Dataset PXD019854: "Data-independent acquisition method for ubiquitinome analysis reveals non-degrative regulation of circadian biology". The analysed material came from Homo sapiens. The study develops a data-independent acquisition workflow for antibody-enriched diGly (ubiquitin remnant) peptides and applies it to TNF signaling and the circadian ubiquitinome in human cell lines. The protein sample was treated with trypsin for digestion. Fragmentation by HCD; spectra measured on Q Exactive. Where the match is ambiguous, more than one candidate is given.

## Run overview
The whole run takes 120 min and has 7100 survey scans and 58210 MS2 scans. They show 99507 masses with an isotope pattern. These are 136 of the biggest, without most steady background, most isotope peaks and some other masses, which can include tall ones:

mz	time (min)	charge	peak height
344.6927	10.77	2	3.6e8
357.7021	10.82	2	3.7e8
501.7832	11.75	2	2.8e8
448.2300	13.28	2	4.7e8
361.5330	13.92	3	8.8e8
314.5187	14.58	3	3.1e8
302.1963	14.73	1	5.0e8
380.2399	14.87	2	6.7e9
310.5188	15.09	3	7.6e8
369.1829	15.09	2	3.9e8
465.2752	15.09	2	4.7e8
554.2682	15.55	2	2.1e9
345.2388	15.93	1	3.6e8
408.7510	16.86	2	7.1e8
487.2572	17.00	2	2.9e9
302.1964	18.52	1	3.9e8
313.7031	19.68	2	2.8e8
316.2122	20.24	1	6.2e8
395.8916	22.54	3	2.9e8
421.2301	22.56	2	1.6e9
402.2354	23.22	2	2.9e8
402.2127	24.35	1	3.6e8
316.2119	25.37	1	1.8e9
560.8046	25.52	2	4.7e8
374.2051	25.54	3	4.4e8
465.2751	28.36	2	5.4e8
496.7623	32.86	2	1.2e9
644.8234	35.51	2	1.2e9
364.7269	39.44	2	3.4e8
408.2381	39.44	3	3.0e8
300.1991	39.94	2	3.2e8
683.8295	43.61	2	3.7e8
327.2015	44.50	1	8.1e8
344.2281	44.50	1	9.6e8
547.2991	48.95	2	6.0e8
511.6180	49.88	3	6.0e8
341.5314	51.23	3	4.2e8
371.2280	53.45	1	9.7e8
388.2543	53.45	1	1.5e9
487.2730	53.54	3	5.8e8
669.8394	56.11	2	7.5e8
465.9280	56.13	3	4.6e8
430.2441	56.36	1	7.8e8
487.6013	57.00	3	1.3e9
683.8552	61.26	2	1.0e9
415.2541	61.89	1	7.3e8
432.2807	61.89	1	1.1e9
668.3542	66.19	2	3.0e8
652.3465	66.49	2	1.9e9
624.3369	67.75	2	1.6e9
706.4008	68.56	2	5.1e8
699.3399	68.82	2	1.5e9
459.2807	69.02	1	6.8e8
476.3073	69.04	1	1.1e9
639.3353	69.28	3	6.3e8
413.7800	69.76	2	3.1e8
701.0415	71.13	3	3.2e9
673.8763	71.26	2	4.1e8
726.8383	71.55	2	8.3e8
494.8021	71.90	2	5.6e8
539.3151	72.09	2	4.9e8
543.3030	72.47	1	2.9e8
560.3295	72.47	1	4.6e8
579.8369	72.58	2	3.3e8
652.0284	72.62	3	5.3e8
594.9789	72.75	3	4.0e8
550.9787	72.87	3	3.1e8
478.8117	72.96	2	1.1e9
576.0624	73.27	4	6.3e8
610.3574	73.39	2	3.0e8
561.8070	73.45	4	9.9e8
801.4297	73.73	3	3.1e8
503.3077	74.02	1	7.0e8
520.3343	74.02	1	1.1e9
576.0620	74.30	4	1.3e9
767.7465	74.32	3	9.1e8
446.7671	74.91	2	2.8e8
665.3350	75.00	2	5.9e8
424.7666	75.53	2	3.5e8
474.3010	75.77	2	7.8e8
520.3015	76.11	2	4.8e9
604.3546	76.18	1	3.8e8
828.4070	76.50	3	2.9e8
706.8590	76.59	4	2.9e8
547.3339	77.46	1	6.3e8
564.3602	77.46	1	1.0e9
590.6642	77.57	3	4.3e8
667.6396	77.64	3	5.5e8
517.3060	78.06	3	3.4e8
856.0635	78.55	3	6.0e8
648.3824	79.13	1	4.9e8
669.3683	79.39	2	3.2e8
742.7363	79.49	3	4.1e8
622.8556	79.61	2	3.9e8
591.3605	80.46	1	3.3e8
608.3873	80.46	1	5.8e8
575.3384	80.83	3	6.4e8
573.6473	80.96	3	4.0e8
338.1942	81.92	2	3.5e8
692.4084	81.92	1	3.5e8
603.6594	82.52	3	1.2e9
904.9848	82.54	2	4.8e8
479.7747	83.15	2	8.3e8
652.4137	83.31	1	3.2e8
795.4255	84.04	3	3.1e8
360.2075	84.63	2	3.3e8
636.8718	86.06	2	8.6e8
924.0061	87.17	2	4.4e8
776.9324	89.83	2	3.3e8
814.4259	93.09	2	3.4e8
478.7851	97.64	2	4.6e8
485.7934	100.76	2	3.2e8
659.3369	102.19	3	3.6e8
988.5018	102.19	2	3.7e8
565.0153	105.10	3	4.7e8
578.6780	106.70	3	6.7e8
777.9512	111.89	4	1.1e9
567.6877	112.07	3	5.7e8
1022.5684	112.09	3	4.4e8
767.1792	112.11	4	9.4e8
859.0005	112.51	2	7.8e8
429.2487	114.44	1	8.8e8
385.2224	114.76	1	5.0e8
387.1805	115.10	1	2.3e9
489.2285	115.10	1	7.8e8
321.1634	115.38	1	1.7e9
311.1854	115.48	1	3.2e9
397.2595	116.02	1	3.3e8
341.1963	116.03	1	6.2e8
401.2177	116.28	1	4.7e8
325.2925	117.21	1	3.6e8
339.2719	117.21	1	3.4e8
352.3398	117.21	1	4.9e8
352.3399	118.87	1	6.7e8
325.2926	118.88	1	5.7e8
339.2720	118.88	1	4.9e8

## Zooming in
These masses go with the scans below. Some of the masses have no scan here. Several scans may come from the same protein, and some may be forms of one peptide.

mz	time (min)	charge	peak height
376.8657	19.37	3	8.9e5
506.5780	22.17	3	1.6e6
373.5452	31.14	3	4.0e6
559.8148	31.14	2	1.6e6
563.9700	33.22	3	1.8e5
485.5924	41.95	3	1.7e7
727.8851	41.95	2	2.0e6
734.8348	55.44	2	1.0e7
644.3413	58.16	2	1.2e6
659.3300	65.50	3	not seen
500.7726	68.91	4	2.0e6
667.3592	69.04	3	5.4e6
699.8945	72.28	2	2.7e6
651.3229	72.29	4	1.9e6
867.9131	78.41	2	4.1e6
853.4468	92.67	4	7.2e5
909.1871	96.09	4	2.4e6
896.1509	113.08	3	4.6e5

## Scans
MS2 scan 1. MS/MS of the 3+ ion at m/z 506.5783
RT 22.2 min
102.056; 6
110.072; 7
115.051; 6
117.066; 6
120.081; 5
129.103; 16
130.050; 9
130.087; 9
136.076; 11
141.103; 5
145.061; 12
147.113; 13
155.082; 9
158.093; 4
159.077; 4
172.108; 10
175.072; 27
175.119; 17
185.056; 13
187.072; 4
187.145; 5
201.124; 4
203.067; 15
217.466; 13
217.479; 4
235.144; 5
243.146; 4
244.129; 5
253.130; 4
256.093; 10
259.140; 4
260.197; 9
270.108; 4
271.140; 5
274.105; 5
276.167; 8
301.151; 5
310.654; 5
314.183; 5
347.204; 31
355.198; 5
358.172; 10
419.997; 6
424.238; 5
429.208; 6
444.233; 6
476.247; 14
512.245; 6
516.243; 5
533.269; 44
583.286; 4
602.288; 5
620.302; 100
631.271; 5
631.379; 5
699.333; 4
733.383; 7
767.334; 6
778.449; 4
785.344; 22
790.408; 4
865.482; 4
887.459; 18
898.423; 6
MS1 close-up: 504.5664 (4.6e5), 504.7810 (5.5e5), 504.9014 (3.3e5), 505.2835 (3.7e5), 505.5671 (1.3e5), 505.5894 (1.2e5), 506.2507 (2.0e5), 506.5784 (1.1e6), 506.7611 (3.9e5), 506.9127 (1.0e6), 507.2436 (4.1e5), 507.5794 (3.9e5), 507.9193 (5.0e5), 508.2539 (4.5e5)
Best match: DSAK[+114.0429]DPGISGEATR
Confidence: 99%
Peak identities: 102.056: immonium E, 117.066: SG-CO internal, 145.061: SG internal, 155.082: PG internal, 158.093: y1-NH3, 159.077: SA internal, 175.072: a2, 175.119: y1, 185.056: b2-H2O, 187.072: GE internal, 201.124: IS internal, 203.067: b2, 256.093: b3-H2O, 259.140: y2-NH3, 270.108: DPG internal, 274.105: b3, 276.167: y2, 310.654: y6^2, 314.183: AK[+114.0429] internal, 347.204: y3, 355.198: PGIS internal, 358.172: K[+114.0429]D internal, 429.208: AK[+114.0429]D internal, 444.233: y9^2, 476.247: y4, 512.245: K[+114.0429]DPG internal, 516.243: b4, 533.269: y5, 602.288: y6-H2O, 620.302: y6, 631.271: b5, 733.383: y7, 767.334: b7-H2O, 785.344: b7, 790.408: y8, 887.459: y9, 898.423: b8

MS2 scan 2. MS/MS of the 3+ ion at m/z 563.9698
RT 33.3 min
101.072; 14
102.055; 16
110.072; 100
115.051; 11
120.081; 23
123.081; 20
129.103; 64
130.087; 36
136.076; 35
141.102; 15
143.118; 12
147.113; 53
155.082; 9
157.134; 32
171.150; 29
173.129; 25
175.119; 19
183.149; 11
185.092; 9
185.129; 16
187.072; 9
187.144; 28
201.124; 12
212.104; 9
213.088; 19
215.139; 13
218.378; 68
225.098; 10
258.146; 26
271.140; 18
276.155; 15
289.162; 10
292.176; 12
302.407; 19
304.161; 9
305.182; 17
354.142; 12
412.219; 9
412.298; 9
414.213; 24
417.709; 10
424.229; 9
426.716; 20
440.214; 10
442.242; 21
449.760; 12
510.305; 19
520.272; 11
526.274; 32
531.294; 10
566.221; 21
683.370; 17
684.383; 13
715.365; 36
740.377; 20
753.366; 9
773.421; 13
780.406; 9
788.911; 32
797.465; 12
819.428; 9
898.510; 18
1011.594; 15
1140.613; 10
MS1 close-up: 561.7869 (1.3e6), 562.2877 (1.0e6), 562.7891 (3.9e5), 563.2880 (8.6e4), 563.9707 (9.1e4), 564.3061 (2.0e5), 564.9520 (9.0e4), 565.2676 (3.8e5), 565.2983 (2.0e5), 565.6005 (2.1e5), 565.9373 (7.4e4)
Best match: IPDSHEITLK[+114.0429]HGTK
Confidence: 99%
Peak identities: 102.055: immonium E, 110.072: immonium H, 129.103: y1-H2O, 130.087: y1-NH3, 147.113: y1, 183.149: a2, 305.182: y3, 354.142: SHE internal, 424.229: y4-H2O, 442.242: y4, 449.760: y7^2, 526.274: y13^3, 566.221: PDSHE internal, 684.383: y5, 740.377: y12^2, 780.406: y13-NH3^2, 788.911: y13^2, 797.465: y6, 898.510: y7, 1011.594: y8

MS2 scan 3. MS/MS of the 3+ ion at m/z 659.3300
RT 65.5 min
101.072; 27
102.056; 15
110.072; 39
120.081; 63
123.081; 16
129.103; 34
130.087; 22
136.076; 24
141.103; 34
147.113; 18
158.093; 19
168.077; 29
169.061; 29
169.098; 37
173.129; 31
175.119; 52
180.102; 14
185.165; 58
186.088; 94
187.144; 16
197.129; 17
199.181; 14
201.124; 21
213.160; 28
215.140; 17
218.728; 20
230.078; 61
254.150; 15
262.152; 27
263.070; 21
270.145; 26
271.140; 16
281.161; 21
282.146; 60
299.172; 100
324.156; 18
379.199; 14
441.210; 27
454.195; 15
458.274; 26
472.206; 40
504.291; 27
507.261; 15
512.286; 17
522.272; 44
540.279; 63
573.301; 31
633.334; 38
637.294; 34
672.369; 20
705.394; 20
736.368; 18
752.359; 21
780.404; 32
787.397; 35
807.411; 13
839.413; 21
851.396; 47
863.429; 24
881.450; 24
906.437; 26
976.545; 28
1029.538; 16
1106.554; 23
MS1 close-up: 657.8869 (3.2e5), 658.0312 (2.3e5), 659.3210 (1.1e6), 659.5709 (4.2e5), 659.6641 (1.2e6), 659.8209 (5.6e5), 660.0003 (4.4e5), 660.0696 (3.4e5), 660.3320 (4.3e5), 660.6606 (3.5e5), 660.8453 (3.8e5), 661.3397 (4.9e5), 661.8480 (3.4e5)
Best match: QGLPATSDIK[+114.0429]DVDSLM[+15.9949]R
Confidence: 90%
Peak identities: 101.072: a1, 158.093: a2, 168.077: b2-H2O, 169.061: b2-NH3, 175.119: y1, 186.088: b2, 270.145: PAT internal, 281.161: b3-H2O, 282.146: b3-NH3, 299.172: b3, 379.199: b4-NH3, 458.274: y4-CH4SO, 472.206: PATSD internal, 522.272: y4, 573.301: y5-CH4SO, 637.294: y5, 672.369: y6-CH4SO, 736.368: y6, 752.359: b8-H2O, 787.397: y7-CH4SO, 807.411: y14-CH4SO^2, 839.413: y14^2, 851.396: y7, 1029.538: y8-CH4SO

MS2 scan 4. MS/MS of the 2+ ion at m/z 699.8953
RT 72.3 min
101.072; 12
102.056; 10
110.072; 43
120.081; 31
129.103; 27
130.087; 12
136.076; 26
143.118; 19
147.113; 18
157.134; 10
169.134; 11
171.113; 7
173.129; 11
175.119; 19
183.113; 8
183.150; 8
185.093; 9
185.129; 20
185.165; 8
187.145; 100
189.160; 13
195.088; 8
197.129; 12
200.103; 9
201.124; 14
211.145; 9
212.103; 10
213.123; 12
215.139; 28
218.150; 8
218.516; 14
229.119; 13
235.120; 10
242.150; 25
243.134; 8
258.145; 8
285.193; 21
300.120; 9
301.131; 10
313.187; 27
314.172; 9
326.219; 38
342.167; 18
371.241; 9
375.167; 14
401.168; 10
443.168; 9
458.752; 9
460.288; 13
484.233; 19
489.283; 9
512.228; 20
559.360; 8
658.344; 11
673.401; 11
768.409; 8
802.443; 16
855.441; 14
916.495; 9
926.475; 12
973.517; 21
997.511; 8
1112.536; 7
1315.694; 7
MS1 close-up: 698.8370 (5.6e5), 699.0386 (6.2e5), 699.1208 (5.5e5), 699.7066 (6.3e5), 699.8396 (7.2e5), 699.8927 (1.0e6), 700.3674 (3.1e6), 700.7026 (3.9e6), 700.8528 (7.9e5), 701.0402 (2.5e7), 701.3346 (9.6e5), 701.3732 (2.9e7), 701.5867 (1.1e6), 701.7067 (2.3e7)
Best match: IAGAIGPC[+57.0215]VSLNVK
Confidence: 90%
Peak identities: 129.103: y1-H2O, 130.087: y1-NH3, 147.113: y1, 157.134: a2, 185.129: b2, 242.150: b3, 285.193: a4, 313.187: b4, 458.752: y8^2, 916.495: y8, 926.475: b10, 973.517: y9

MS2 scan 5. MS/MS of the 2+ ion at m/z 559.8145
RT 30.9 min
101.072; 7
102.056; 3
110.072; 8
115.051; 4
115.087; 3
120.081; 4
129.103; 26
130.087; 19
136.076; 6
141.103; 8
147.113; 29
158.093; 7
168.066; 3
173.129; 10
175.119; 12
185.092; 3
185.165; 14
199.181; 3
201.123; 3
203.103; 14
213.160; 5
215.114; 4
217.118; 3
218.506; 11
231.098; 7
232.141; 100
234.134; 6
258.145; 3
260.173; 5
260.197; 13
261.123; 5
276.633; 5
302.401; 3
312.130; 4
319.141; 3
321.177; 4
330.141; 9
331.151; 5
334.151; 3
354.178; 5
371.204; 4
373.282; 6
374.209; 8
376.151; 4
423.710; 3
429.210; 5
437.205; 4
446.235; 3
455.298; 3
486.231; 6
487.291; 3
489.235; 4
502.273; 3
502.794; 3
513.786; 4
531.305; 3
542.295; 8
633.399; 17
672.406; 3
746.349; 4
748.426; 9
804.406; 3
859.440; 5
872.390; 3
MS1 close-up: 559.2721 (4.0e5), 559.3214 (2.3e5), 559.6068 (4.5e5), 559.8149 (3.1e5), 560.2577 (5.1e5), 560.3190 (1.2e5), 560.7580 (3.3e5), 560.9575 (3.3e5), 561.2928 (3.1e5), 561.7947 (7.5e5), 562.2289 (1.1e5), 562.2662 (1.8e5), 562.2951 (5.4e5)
Best match: K[+114.0429]QDPYLLK
Confidence: 99%
Peak identities: 101.072: immonium Q, 129.103: y1-H2O, 130.087: y1-NH3, 136.076: immonium Y, 147.113: y1, 260.197: y2, 354.178: b2-NH3, 371.204: b2, 373.282: y3, 374.209: PYL internal, 376.151: DPY internal, 486.231: b3, 487.291: PYLL internal, 489.235: DPYL internal, 633.399: y5, 746.349: b5, 748.426: y6, 859.440: b6

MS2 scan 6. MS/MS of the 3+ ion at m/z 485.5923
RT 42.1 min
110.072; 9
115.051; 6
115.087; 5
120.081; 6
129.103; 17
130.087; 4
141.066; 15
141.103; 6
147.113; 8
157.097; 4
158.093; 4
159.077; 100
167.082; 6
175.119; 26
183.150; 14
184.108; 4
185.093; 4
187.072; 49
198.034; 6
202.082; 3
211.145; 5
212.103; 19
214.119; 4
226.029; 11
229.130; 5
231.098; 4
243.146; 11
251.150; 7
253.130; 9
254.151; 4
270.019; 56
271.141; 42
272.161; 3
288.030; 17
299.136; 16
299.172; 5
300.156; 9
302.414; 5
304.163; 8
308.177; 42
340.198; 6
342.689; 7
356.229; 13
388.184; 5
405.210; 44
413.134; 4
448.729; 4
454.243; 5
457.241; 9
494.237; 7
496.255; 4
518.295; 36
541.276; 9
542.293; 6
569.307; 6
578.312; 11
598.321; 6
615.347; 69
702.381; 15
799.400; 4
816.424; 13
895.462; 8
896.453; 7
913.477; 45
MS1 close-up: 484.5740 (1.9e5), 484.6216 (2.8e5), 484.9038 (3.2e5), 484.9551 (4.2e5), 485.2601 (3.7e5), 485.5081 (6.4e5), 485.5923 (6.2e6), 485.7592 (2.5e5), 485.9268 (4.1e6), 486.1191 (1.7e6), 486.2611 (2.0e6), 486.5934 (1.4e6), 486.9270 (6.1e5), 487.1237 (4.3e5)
Best match: DALK[+114.0429]PNSPLTER
Confidence: 99%
Peak identities: 157.097: SP-CO internal, 158.093: y1-NH3, 159.077: a2, 167.082: SP-H2O internal, 175.119: y1, 183.150: PL-CO internal, 184.108: PN-CO internal, 185.093: SP internal, 187.072: b2, 202.082: NS internal, 211.145: PL internal, 212.103: PN internal, 231.098: TE internal, 272.161: a3, 299.136: PNS internal, 299.172: y5-H2O^2, 300.156: b3, 304.163: y2, 308.177: y5^2, 340.198: K[+114.0429]P internal, 342.689: y6-H2O^2, 356.229: LK[+114.0429] internal, 388.184: y3-NH3, 405.210: y3, 448.729: y8-NH3^2, 454.243: K[+114.0429]PN internal, 457.241: y8^2, 518.295: y4, 541.276: K[+114.0429]PNS internal, 542.293: b4, 569.307: y9-H2O^2, 578.312: y9^2, 598.321: y5-NH3, 615.347: y5, 702.381: y6, 799.400: y7-NH3, 816.424: y7, 895.462: y8-H2O, 896.453: y8-NH3, 913.477: y8

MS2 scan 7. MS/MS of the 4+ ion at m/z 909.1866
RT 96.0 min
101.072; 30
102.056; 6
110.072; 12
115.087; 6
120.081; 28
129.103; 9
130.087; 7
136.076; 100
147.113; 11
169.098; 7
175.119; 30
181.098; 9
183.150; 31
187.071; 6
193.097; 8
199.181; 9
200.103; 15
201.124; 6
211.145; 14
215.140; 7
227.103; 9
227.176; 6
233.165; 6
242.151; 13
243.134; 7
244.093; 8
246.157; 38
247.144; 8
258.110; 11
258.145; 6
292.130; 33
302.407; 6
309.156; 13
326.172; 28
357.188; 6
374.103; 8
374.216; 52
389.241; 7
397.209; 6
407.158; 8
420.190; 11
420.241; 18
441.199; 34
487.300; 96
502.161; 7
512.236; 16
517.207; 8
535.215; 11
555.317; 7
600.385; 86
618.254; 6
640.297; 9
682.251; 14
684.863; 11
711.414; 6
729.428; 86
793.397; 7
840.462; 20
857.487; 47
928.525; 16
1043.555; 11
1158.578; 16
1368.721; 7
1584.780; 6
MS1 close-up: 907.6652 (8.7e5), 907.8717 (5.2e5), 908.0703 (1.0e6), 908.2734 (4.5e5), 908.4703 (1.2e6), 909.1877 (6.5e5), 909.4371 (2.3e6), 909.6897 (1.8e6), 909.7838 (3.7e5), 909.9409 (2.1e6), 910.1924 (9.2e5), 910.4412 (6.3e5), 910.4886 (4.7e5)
Best match: AGYQDM[+15.9949]PEYENFK[+114.0429]HLLQAPLDDAQEILQAR
Confidence: 99%
Peak identities: 101.072: a2, 102.056: immonium E, 110.072: immonium H, 120.081: immonium F, 136.076: immonium Y, 169.098: AP internal, 175.119: y1, 183.150: PL-CO internal, 187.071: DA internal, 199.181: LL-CO internal, 200.103: QA internal, 211.145: PL internal, 215.140: EI-CO internal, 227.103: PE internal, 227.176: LL internal, 242.151: LQ internal, 243.134: EI internal, 244.093: QD internal, 246.157: y2, 258.110: QE internal, 292.130: b3, 326.172: PLD internal, 357.188: y3-NH3, 374.216: y3, 397.209: APLD internal, 407.158: YQD internal, 420.190: b4, 420.241: y7-H2O^2, 441.199: PLDD internal, 487.300: y4, 512.236: PLDDA internal, 517.207: b5-H2O, 535.215: b5, 600.385: y5, 618.254: b6-CH4SO, 640.297: PLDDAQ internal, 682.251: b6, 684.863: y12^2, 711.414: y6-H2O, 729.428: y6, 840.462: y7-NH3, 857.487: y7, 928.525: y8, 1043.555: y9, 1158.578: y10, 1368.721: y12

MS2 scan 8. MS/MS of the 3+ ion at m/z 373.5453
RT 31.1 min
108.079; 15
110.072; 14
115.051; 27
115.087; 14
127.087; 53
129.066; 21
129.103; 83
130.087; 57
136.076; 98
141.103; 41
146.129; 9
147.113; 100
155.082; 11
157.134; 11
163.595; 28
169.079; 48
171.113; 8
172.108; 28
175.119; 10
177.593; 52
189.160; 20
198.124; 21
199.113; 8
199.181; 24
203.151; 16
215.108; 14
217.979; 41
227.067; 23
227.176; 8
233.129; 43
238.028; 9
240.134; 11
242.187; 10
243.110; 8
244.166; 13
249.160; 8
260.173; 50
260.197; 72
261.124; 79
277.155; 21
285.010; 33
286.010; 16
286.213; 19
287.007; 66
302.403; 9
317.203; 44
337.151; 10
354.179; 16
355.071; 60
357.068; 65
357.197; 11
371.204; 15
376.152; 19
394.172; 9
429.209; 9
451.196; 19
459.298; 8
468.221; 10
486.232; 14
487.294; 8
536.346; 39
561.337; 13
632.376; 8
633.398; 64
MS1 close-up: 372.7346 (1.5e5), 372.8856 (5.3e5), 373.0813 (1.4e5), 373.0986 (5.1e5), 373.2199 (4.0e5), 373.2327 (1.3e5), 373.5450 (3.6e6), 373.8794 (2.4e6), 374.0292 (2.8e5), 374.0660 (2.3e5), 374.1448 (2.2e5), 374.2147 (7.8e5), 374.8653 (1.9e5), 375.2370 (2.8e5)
The same neutral mass as scan 5, in a different charge state and at about the same time. The peaks in common include scan 5's b2, b3, y1, y2 and y5.
Best match: K[+114.0429]QDPYLLK
Confidence: 98%
Peak identities: 129.103: y1-H2O, 130.087: y1-NH3, 136.076: immonium Y, 147.113: y1, 177.593: b2-NH3^2, 242.187: y2-H2O, 260.197: y2, 317.203: y5^2, 354.179: b2-NH3, 371.204: b2, 376.152: DPY internal, 468.221: b3-H2O, 486.232: b3, 487.294: PYLL internal, 536.346: y4, 633.398: y5

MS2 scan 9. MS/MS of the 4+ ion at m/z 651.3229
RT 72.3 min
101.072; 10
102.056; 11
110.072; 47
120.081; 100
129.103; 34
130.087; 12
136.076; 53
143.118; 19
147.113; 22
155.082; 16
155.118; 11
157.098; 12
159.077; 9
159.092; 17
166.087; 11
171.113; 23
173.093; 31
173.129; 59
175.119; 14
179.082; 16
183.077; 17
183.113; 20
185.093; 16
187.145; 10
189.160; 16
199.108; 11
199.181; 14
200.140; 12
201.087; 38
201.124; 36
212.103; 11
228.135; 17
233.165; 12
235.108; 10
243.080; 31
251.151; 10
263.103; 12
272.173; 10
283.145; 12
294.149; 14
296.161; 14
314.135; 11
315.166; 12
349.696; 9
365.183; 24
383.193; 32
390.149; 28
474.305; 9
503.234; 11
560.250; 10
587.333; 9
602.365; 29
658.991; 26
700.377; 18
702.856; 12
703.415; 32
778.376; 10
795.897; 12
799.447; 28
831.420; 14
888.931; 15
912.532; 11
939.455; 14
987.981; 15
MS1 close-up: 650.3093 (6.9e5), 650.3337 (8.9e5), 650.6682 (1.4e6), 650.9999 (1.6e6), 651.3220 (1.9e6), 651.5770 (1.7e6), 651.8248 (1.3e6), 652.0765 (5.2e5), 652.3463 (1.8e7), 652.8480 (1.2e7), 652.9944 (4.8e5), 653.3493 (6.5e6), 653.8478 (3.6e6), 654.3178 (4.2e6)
Best match: EALSINPTDAWSVHTVAHIHEM[+15.9949]K
Confidence: 90%
Peak identities: 102.056: a1, 110.072: immonium H, 129.103: y1-H2O, 130.087: y1-NH3, 147.113: y1, 159.092: immonium W, 173.093: a2, 183.077: b2-H2O, 201.087: b2, 294.149: y2, 296.161: b3-H2O, 314.135: PTD internal, 315.166: SIN internal, 383.193: b4-H2O, 560.250: y4, 658.991: y17^3, 702.856: y12^2, 795.897: y13^2, 831.420: y14^2, 888.931: y15^2, 939.455: y16^2, 987.981: y17^2

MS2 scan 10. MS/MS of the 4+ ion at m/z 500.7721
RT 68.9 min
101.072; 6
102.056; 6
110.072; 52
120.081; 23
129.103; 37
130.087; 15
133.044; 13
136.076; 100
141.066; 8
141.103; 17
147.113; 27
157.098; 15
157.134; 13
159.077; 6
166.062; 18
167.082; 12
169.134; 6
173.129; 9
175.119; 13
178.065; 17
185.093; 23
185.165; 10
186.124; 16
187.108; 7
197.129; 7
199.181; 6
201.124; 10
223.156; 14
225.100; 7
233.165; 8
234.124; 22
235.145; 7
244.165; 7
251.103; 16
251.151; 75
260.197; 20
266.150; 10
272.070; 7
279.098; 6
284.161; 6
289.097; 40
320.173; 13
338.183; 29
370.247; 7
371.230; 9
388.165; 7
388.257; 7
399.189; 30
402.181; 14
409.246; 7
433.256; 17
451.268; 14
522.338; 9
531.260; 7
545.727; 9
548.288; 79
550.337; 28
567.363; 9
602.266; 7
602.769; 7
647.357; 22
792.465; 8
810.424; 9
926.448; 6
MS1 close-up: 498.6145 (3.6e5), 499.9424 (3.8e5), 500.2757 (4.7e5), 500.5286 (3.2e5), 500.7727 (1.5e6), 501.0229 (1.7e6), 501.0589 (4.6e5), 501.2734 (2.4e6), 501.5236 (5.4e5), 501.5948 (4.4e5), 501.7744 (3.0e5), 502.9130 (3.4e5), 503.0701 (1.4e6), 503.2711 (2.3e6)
Best match: LHSLVK[+114.0429]PSVDYVC[+57.0215]QLK
Confidence: 99%
Peak identities: 101.072: immonium Q, 110.072: immonium H, 129.103: y1-H2O, 130.087: y1-NH3, 133.044: immonium C(cam), 136.076: immonium Y, 147.113: y1, 157.098: PS-CO internal, 167.082: PS-H2O internal, 173.129: SL-CO internal, 185.093: PS internal, 187.108: SV internal, 201.124: SL internal, 223.156: a2, 225.100: HS internal, 251.103: DY-CO internal, 251.151: b2, 260.197: y2, 266.150: PSV-H2O internal, 279.098: DY internal, 284.161: PSV internal, 289.097: C[+57.0215]Q internal, 320.173: b3-H2O, 338.183: b3, 370.247: y3-H2O, 371.230: y3-NH3, 388.165: VC[+57.0215]Q internal, 388.257: y3, 399.189: PSVD internal, 402.181: C[+57.0215]QL internal, 433.256: b4-H2O, 451.268: b4, 522.338: a5, 531.260: y4-NH3, 548.288: y4, 550.337: b5, 647.357: y5, 810.424: y6

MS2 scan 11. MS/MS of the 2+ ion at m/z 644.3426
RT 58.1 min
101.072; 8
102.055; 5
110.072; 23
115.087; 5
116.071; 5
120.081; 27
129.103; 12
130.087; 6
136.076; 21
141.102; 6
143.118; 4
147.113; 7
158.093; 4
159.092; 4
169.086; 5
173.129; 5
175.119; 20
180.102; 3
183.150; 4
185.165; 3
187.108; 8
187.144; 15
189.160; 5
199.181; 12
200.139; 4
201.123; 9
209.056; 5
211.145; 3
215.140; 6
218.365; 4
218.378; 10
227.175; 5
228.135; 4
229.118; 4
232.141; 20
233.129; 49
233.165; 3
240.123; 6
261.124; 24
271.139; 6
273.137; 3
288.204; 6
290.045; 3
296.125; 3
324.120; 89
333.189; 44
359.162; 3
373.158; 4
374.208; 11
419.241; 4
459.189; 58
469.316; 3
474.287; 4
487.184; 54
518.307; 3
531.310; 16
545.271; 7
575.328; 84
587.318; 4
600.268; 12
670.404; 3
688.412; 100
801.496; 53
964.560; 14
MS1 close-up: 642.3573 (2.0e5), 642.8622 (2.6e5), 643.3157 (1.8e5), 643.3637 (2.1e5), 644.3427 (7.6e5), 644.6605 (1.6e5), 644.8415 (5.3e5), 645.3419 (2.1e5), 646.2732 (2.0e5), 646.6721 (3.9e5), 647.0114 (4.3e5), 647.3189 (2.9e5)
Best match: [-17.0265]-QDPYLLK[+114.0429]TGR
Confidence: 90%
Peak identities: 101.072: immonium Q, 136.076: immonium Y, 158.093: y1-NH3, 175.119: y1, 199.181: LL-CO internal, 209.056: b2-H2O, 227.175: LL internal, 232.141: y2, 233.129: PY-CO internal, 261.124: PY internal, 296.125: a3, 324.120: b3, 333.189: y3, 374.208: PYL internal, 459.189: a4, 469.316: LLK[+114.0429] internal, 487.184: b4, 531.310: y8^2, 575.328: y4, 600.268: b5, 670.404: y5-H2O, 688.412: y5, 801.496: y6, 964.560: y7

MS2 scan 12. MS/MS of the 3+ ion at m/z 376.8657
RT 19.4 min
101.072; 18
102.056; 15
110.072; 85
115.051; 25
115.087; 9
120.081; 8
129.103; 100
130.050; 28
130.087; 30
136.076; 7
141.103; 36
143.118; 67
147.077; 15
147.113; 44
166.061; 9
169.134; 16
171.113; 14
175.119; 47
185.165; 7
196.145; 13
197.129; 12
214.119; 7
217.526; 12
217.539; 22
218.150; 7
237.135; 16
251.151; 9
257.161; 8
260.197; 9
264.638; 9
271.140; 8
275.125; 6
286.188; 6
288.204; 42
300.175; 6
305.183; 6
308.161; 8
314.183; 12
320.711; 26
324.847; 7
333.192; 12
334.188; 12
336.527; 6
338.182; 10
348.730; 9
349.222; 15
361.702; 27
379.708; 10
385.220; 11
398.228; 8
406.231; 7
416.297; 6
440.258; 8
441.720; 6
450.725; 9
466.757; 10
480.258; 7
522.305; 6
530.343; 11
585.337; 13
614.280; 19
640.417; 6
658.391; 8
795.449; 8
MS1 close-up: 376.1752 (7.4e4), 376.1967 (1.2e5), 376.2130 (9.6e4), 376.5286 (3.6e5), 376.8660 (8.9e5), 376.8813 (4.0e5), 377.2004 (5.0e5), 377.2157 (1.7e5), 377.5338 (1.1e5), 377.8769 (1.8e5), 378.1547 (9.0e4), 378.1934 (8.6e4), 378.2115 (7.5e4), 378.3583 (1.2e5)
Best match: K[+114.0429]AATVHLM[+15.9949]Q
Confidence: 95%
Peak identities: 101.072: immonium Q, 110.072: immonium H, 130.050: y1-NH3, 147.077: y1, 286.188: a2, 314.183: b2, 361.702: b6^2, 385.220: b3, 480.258: y4-CH4SO, 585.337: b5

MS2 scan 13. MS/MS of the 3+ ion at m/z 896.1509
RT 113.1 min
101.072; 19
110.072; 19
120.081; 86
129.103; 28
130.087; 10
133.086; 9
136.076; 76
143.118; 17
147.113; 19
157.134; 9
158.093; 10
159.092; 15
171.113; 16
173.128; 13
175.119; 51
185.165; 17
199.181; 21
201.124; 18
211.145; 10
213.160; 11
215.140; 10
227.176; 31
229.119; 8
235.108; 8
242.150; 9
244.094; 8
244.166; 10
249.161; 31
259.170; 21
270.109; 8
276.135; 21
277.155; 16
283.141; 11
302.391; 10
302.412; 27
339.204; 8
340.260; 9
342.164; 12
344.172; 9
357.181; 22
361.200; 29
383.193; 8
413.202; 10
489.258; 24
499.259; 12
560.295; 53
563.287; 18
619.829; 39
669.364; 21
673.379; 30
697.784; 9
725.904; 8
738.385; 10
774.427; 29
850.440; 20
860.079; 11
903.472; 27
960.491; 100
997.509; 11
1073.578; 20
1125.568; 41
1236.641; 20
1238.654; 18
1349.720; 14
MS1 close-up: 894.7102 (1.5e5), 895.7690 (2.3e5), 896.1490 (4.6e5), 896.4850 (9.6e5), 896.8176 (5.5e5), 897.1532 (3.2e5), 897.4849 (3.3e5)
Best match: ILLM[+15.9949]DTFFQIVIYLGETIAQWR
Confidence: 99%
Peak identities: 101.072: immonium Q, 120.081: immonium F, 136.076: immonium Y, 143.118: LG-CO internal, 158.093: y1-NH3, 159.092: immonium W, 171.113: LG internal, 175.119: y1, 185.165: IV-CO internal, 199.181: a2, 213.160: IV internal, 215.140: TI internal, 227.176: b2, 242.150: QI internal, 249.161: IY-CO internal, 276.135: FQ internal, 277.155: IY internal, 340.260: b3, 344.172: y2-NH3, 361.200: y2, 489.258: y3, 560.295: y4, 673.379: y5, 774.427: y6, 850.440: b7, 903.472: y7, 960.491: y8, 997.509: b8, 1073.578: y9, 1125.568: b9, 1236.641: y10, 1238.654: b10, 1349.720: y11

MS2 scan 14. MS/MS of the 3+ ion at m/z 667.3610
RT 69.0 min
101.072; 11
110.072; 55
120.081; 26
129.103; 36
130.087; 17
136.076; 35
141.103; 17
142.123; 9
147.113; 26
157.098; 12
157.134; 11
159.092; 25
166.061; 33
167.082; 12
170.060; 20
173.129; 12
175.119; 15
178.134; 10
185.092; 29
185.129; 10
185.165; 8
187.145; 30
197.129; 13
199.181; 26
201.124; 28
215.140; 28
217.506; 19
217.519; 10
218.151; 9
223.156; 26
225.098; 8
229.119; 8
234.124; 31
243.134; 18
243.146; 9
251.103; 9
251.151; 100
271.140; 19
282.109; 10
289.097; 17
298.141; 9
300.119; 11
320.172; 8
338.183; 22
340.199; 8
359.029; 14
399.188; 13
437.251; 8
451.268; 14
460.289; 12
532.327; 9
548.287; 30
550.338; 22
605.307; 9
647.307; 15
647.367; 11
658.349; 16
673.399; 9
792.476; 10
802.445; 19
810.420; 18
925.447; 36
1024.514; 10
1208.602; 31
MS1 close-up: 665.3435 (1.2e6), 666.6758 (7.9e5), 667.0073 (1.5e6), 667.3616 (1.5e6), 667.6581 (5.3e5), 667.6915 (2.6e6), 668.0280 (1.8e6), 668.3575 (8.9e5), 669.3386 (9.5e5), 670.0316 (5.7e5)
Same neutral mass as scan 10, at another charge and at about the same time. Shared peaks include scan 10's b2, b3, b4, b5, y1, y4 and y6.
Best match: LHSLVK[+114.0429]PSVDYVC[+57.0215]QLK
Confidence: 99%
Peak identities: 101.072: immonium Q, 110.072: immonium H, 129.103: y1-H2O, 130.087: y1-NH3, 136.076: immonium Y, 147.113: y1, 223.156: a2, 251.151: b2, 320.172: b3-H2O, 338.183: b3, 399.188: PSVD internal, 437.251: HSLV internal, 451.268: b4, 532.327: b5-H2O, 548.287: y4, 550.338: b5, 792.476: b6, 810.420: y6, 925.447: y7, 1024.514: y8, 1208.602: y10

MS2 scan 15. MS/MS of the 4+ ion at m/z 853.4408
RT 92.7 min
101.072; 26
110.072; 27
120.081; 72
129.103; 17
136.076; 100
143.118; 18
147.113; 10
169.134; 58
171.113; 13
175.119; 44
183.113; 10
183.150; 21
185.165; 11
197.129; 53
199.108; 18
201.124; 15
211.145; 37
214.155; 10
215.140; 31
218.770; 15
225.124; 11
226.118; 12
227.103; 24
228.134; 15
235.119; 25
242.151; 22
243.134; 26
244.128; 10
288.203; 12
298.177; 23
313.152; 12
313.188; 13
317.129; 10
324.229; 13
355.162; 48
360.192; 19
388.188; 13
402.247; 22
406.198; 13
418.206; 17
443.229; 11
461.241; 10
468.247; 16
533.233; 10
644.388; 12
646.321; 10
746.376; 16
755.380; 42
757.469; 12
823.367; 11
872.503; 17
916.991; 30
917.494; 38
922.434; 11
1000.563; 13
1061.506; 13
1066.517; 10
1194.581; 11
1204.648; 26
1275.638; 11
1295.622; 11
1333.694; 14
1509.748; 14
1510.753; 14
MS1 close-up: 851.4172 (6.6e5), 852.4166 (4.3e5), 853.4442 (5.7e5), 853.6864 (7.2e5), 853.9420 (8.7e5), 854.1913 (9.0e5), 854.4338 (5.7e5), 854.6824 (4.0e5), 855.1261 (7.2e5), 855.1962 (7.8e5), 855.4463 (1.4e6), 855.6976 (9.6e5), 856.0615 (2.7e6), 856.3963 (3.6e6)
Best match: PVYTLK[+114.0429]EAYDNGLPLLPHTLC[+57.0215]AAILDQDR
Confidence: 90%
Peak identities: 101.072: immonium Q, 110.072: immonium H, 136.076: immonium Y, 169.134: a2, 175.119: y1, 197.129: b2, 324.229: LPL internal, 360.192: b3, 418.206: y3, 443.229: b4-H2O, 461.241: b4, 533.233: y4, 646.321: y5, 746.376: y13-H2O^2, 755.380: y13^2, 916.991: y16^2, 917.494: y16^2+i, 1061.506: y9, 1275.638: y11, 1509.748: y13, 1510.753: y13+i

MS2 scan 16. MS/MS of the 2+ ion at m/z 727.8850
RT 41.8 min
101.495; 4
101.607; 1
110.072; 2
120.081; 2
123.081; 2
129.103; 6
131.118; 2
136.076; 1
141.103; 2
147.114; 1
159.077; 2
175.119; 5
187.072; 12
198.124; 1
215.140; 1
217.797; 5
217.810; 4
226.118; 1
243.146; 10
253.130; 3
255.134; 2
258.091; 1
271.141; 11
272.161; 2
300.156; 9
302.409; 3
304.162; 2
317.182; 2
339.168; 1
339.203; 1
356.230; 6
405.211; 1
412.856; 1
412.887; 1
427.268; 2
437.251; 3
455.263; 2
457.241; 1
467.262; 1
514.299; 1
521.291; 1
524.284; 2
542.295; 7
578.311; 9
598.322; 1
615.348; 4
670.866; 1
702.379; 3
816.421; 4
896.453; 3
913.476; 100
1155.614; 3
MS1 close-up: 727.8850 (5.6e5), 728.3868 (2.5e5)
The same neutral mass as scan 6, at another charge and at about the same time. The peaks in common include scan 6's y2, y3, y5, y6, y7, y8, y8^2 and y9^2.
Best match: DALK[+114.0429]PNSPLTER
Confidence: 99%
Peak identities: 159.077: a2, 175.119: y1, 187.072: b2, 215.140: LT internal, 272.161: a3, 300.156: b3, 304.162: y2, 356.230: LK[+114.0429] internal, 405.211: y3, 427.268: ALK[+114.0429] internal, 457.241: y8^2, 514.299: a4, 524.284: b4-H2O, 542.295: b4, 578.311: y9^2, 598.322: y5-NH3, 615.348: y5, 702.379: y6, 816.421: y7, 896.453: y8-NH3, 913.476: y8, 1155.614: y9

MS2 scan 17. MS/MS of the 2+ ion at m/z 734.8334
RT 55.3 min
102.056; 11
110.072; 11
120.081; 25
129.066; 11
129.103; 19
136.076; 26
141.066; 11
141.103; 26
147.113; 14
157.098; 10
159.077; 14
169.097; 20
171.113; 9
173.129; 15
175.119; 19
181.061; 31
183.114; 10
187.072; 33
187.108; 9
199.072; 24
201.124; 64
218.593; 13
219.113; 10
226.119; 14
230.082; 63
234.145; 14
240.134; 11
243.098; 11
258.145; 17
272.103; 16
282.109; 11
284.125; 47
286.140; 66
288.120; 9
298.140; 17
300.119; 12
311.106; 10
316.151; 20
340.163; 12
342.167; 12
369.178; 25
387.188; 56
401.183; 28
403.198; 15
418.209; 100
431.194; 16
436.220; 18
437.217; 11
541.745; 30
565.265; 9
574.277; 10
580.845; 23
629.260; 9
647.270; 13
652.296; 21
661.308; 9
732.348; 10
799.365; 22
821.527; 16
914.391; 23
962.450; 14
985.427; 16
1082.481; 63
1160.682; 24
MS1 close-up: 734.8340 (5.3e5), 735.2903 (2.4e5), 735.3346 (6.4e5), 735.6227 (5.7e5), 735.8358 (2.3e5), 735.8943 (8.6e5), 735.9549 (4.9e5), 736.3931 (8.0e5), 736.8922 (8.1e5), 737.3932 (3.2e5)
Best match: no reliable match

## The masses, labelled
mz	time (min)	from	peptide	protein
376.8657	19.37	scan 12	K[+114.0429]AATVHLM[+15.9949]Q	TTC38
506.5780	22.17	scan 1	DSAK[+114.0429]DPGISGEATR	CDC42BPG
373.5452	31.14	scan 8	K[+114.0429]QDPYLLK	TBL2
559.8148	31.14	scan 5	K[+114.0429]QDPYLLK	TBL2
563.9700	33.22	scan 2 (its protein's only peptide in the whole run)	IPDSHEITLK[+114.0429]HGTK	WDR70 (rests on one peptide)
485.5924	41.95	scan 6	DALK[+114.0429]PNSPLTER	TTC38
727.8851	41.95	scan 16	DALK[+114.0429]PNSPLTER	TTC38
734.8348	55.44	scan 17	unknown	-
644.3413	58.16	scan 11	[-17.0265]-QDPYLLK[+114.0429]TGR	TBL2
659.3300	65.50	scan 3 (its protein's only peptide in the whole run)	QGLPATSDIK[+114.0429]DVDSLM[+15.9949]R	ATP8A1 (rests on one peptide)
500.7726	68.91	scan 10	LHSLVK[+114.0429]PSVDYVC[+57.0215]QLK	LANCL1
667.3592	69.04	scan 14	LHSLVK[+114.0429]PSVDYVC[+57.0215]QLK	LANCL1
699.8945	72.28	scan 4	IAGAIGPC[+57.0215]VSLNVK	SEC23B
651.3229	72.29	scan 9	EALSINPTDAWSVHTVAHIHEM[+15.9949]K	TTC38
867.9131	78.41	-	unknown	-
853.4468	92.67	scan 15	PVYTLK[+114.0429]EAYDNGLPLLPHTLC[+57.0215]AAILDQDR	CDC42BPG
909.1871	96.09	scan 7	AGYQDM[+15.9949]PEYENFK[+114.0429]HLLQAPLDDAQEILQAR	SEC23B
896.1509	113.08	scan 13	ILLM[+15.9949]DTFFQIVIYLGETIAQWR	SEC23B

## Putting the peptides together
- Scans 1 and 15: 2 peptides of Serine/threonine-protein kinase MRCK gamma (CDC42BPG, Q6DT37). These scans cover residues 824-837 and 1077-1105 of its 1551 residues.
- Scans 4, 7 and 13: 3 peptides of Protein transport protein Sec23B (SEC23B, Q15437). These scans cover residues 418-431, 649-670 and 672-701 of its 767 residues.
- Scans 5, 8 and 11: 2 peptides of Transducin beta-like protein 2 (TBL2, Q9Y4P3). These scans cover residues 315-325 of its 447 residues.
- Scans 6, 9, 12 and 16: 3 peptides of Tetratricopeptide repeat protein 38 (TTC38, Q5R3I4). These scans cover residues 205-227, 446-457 and 461-469 of its 469 residues.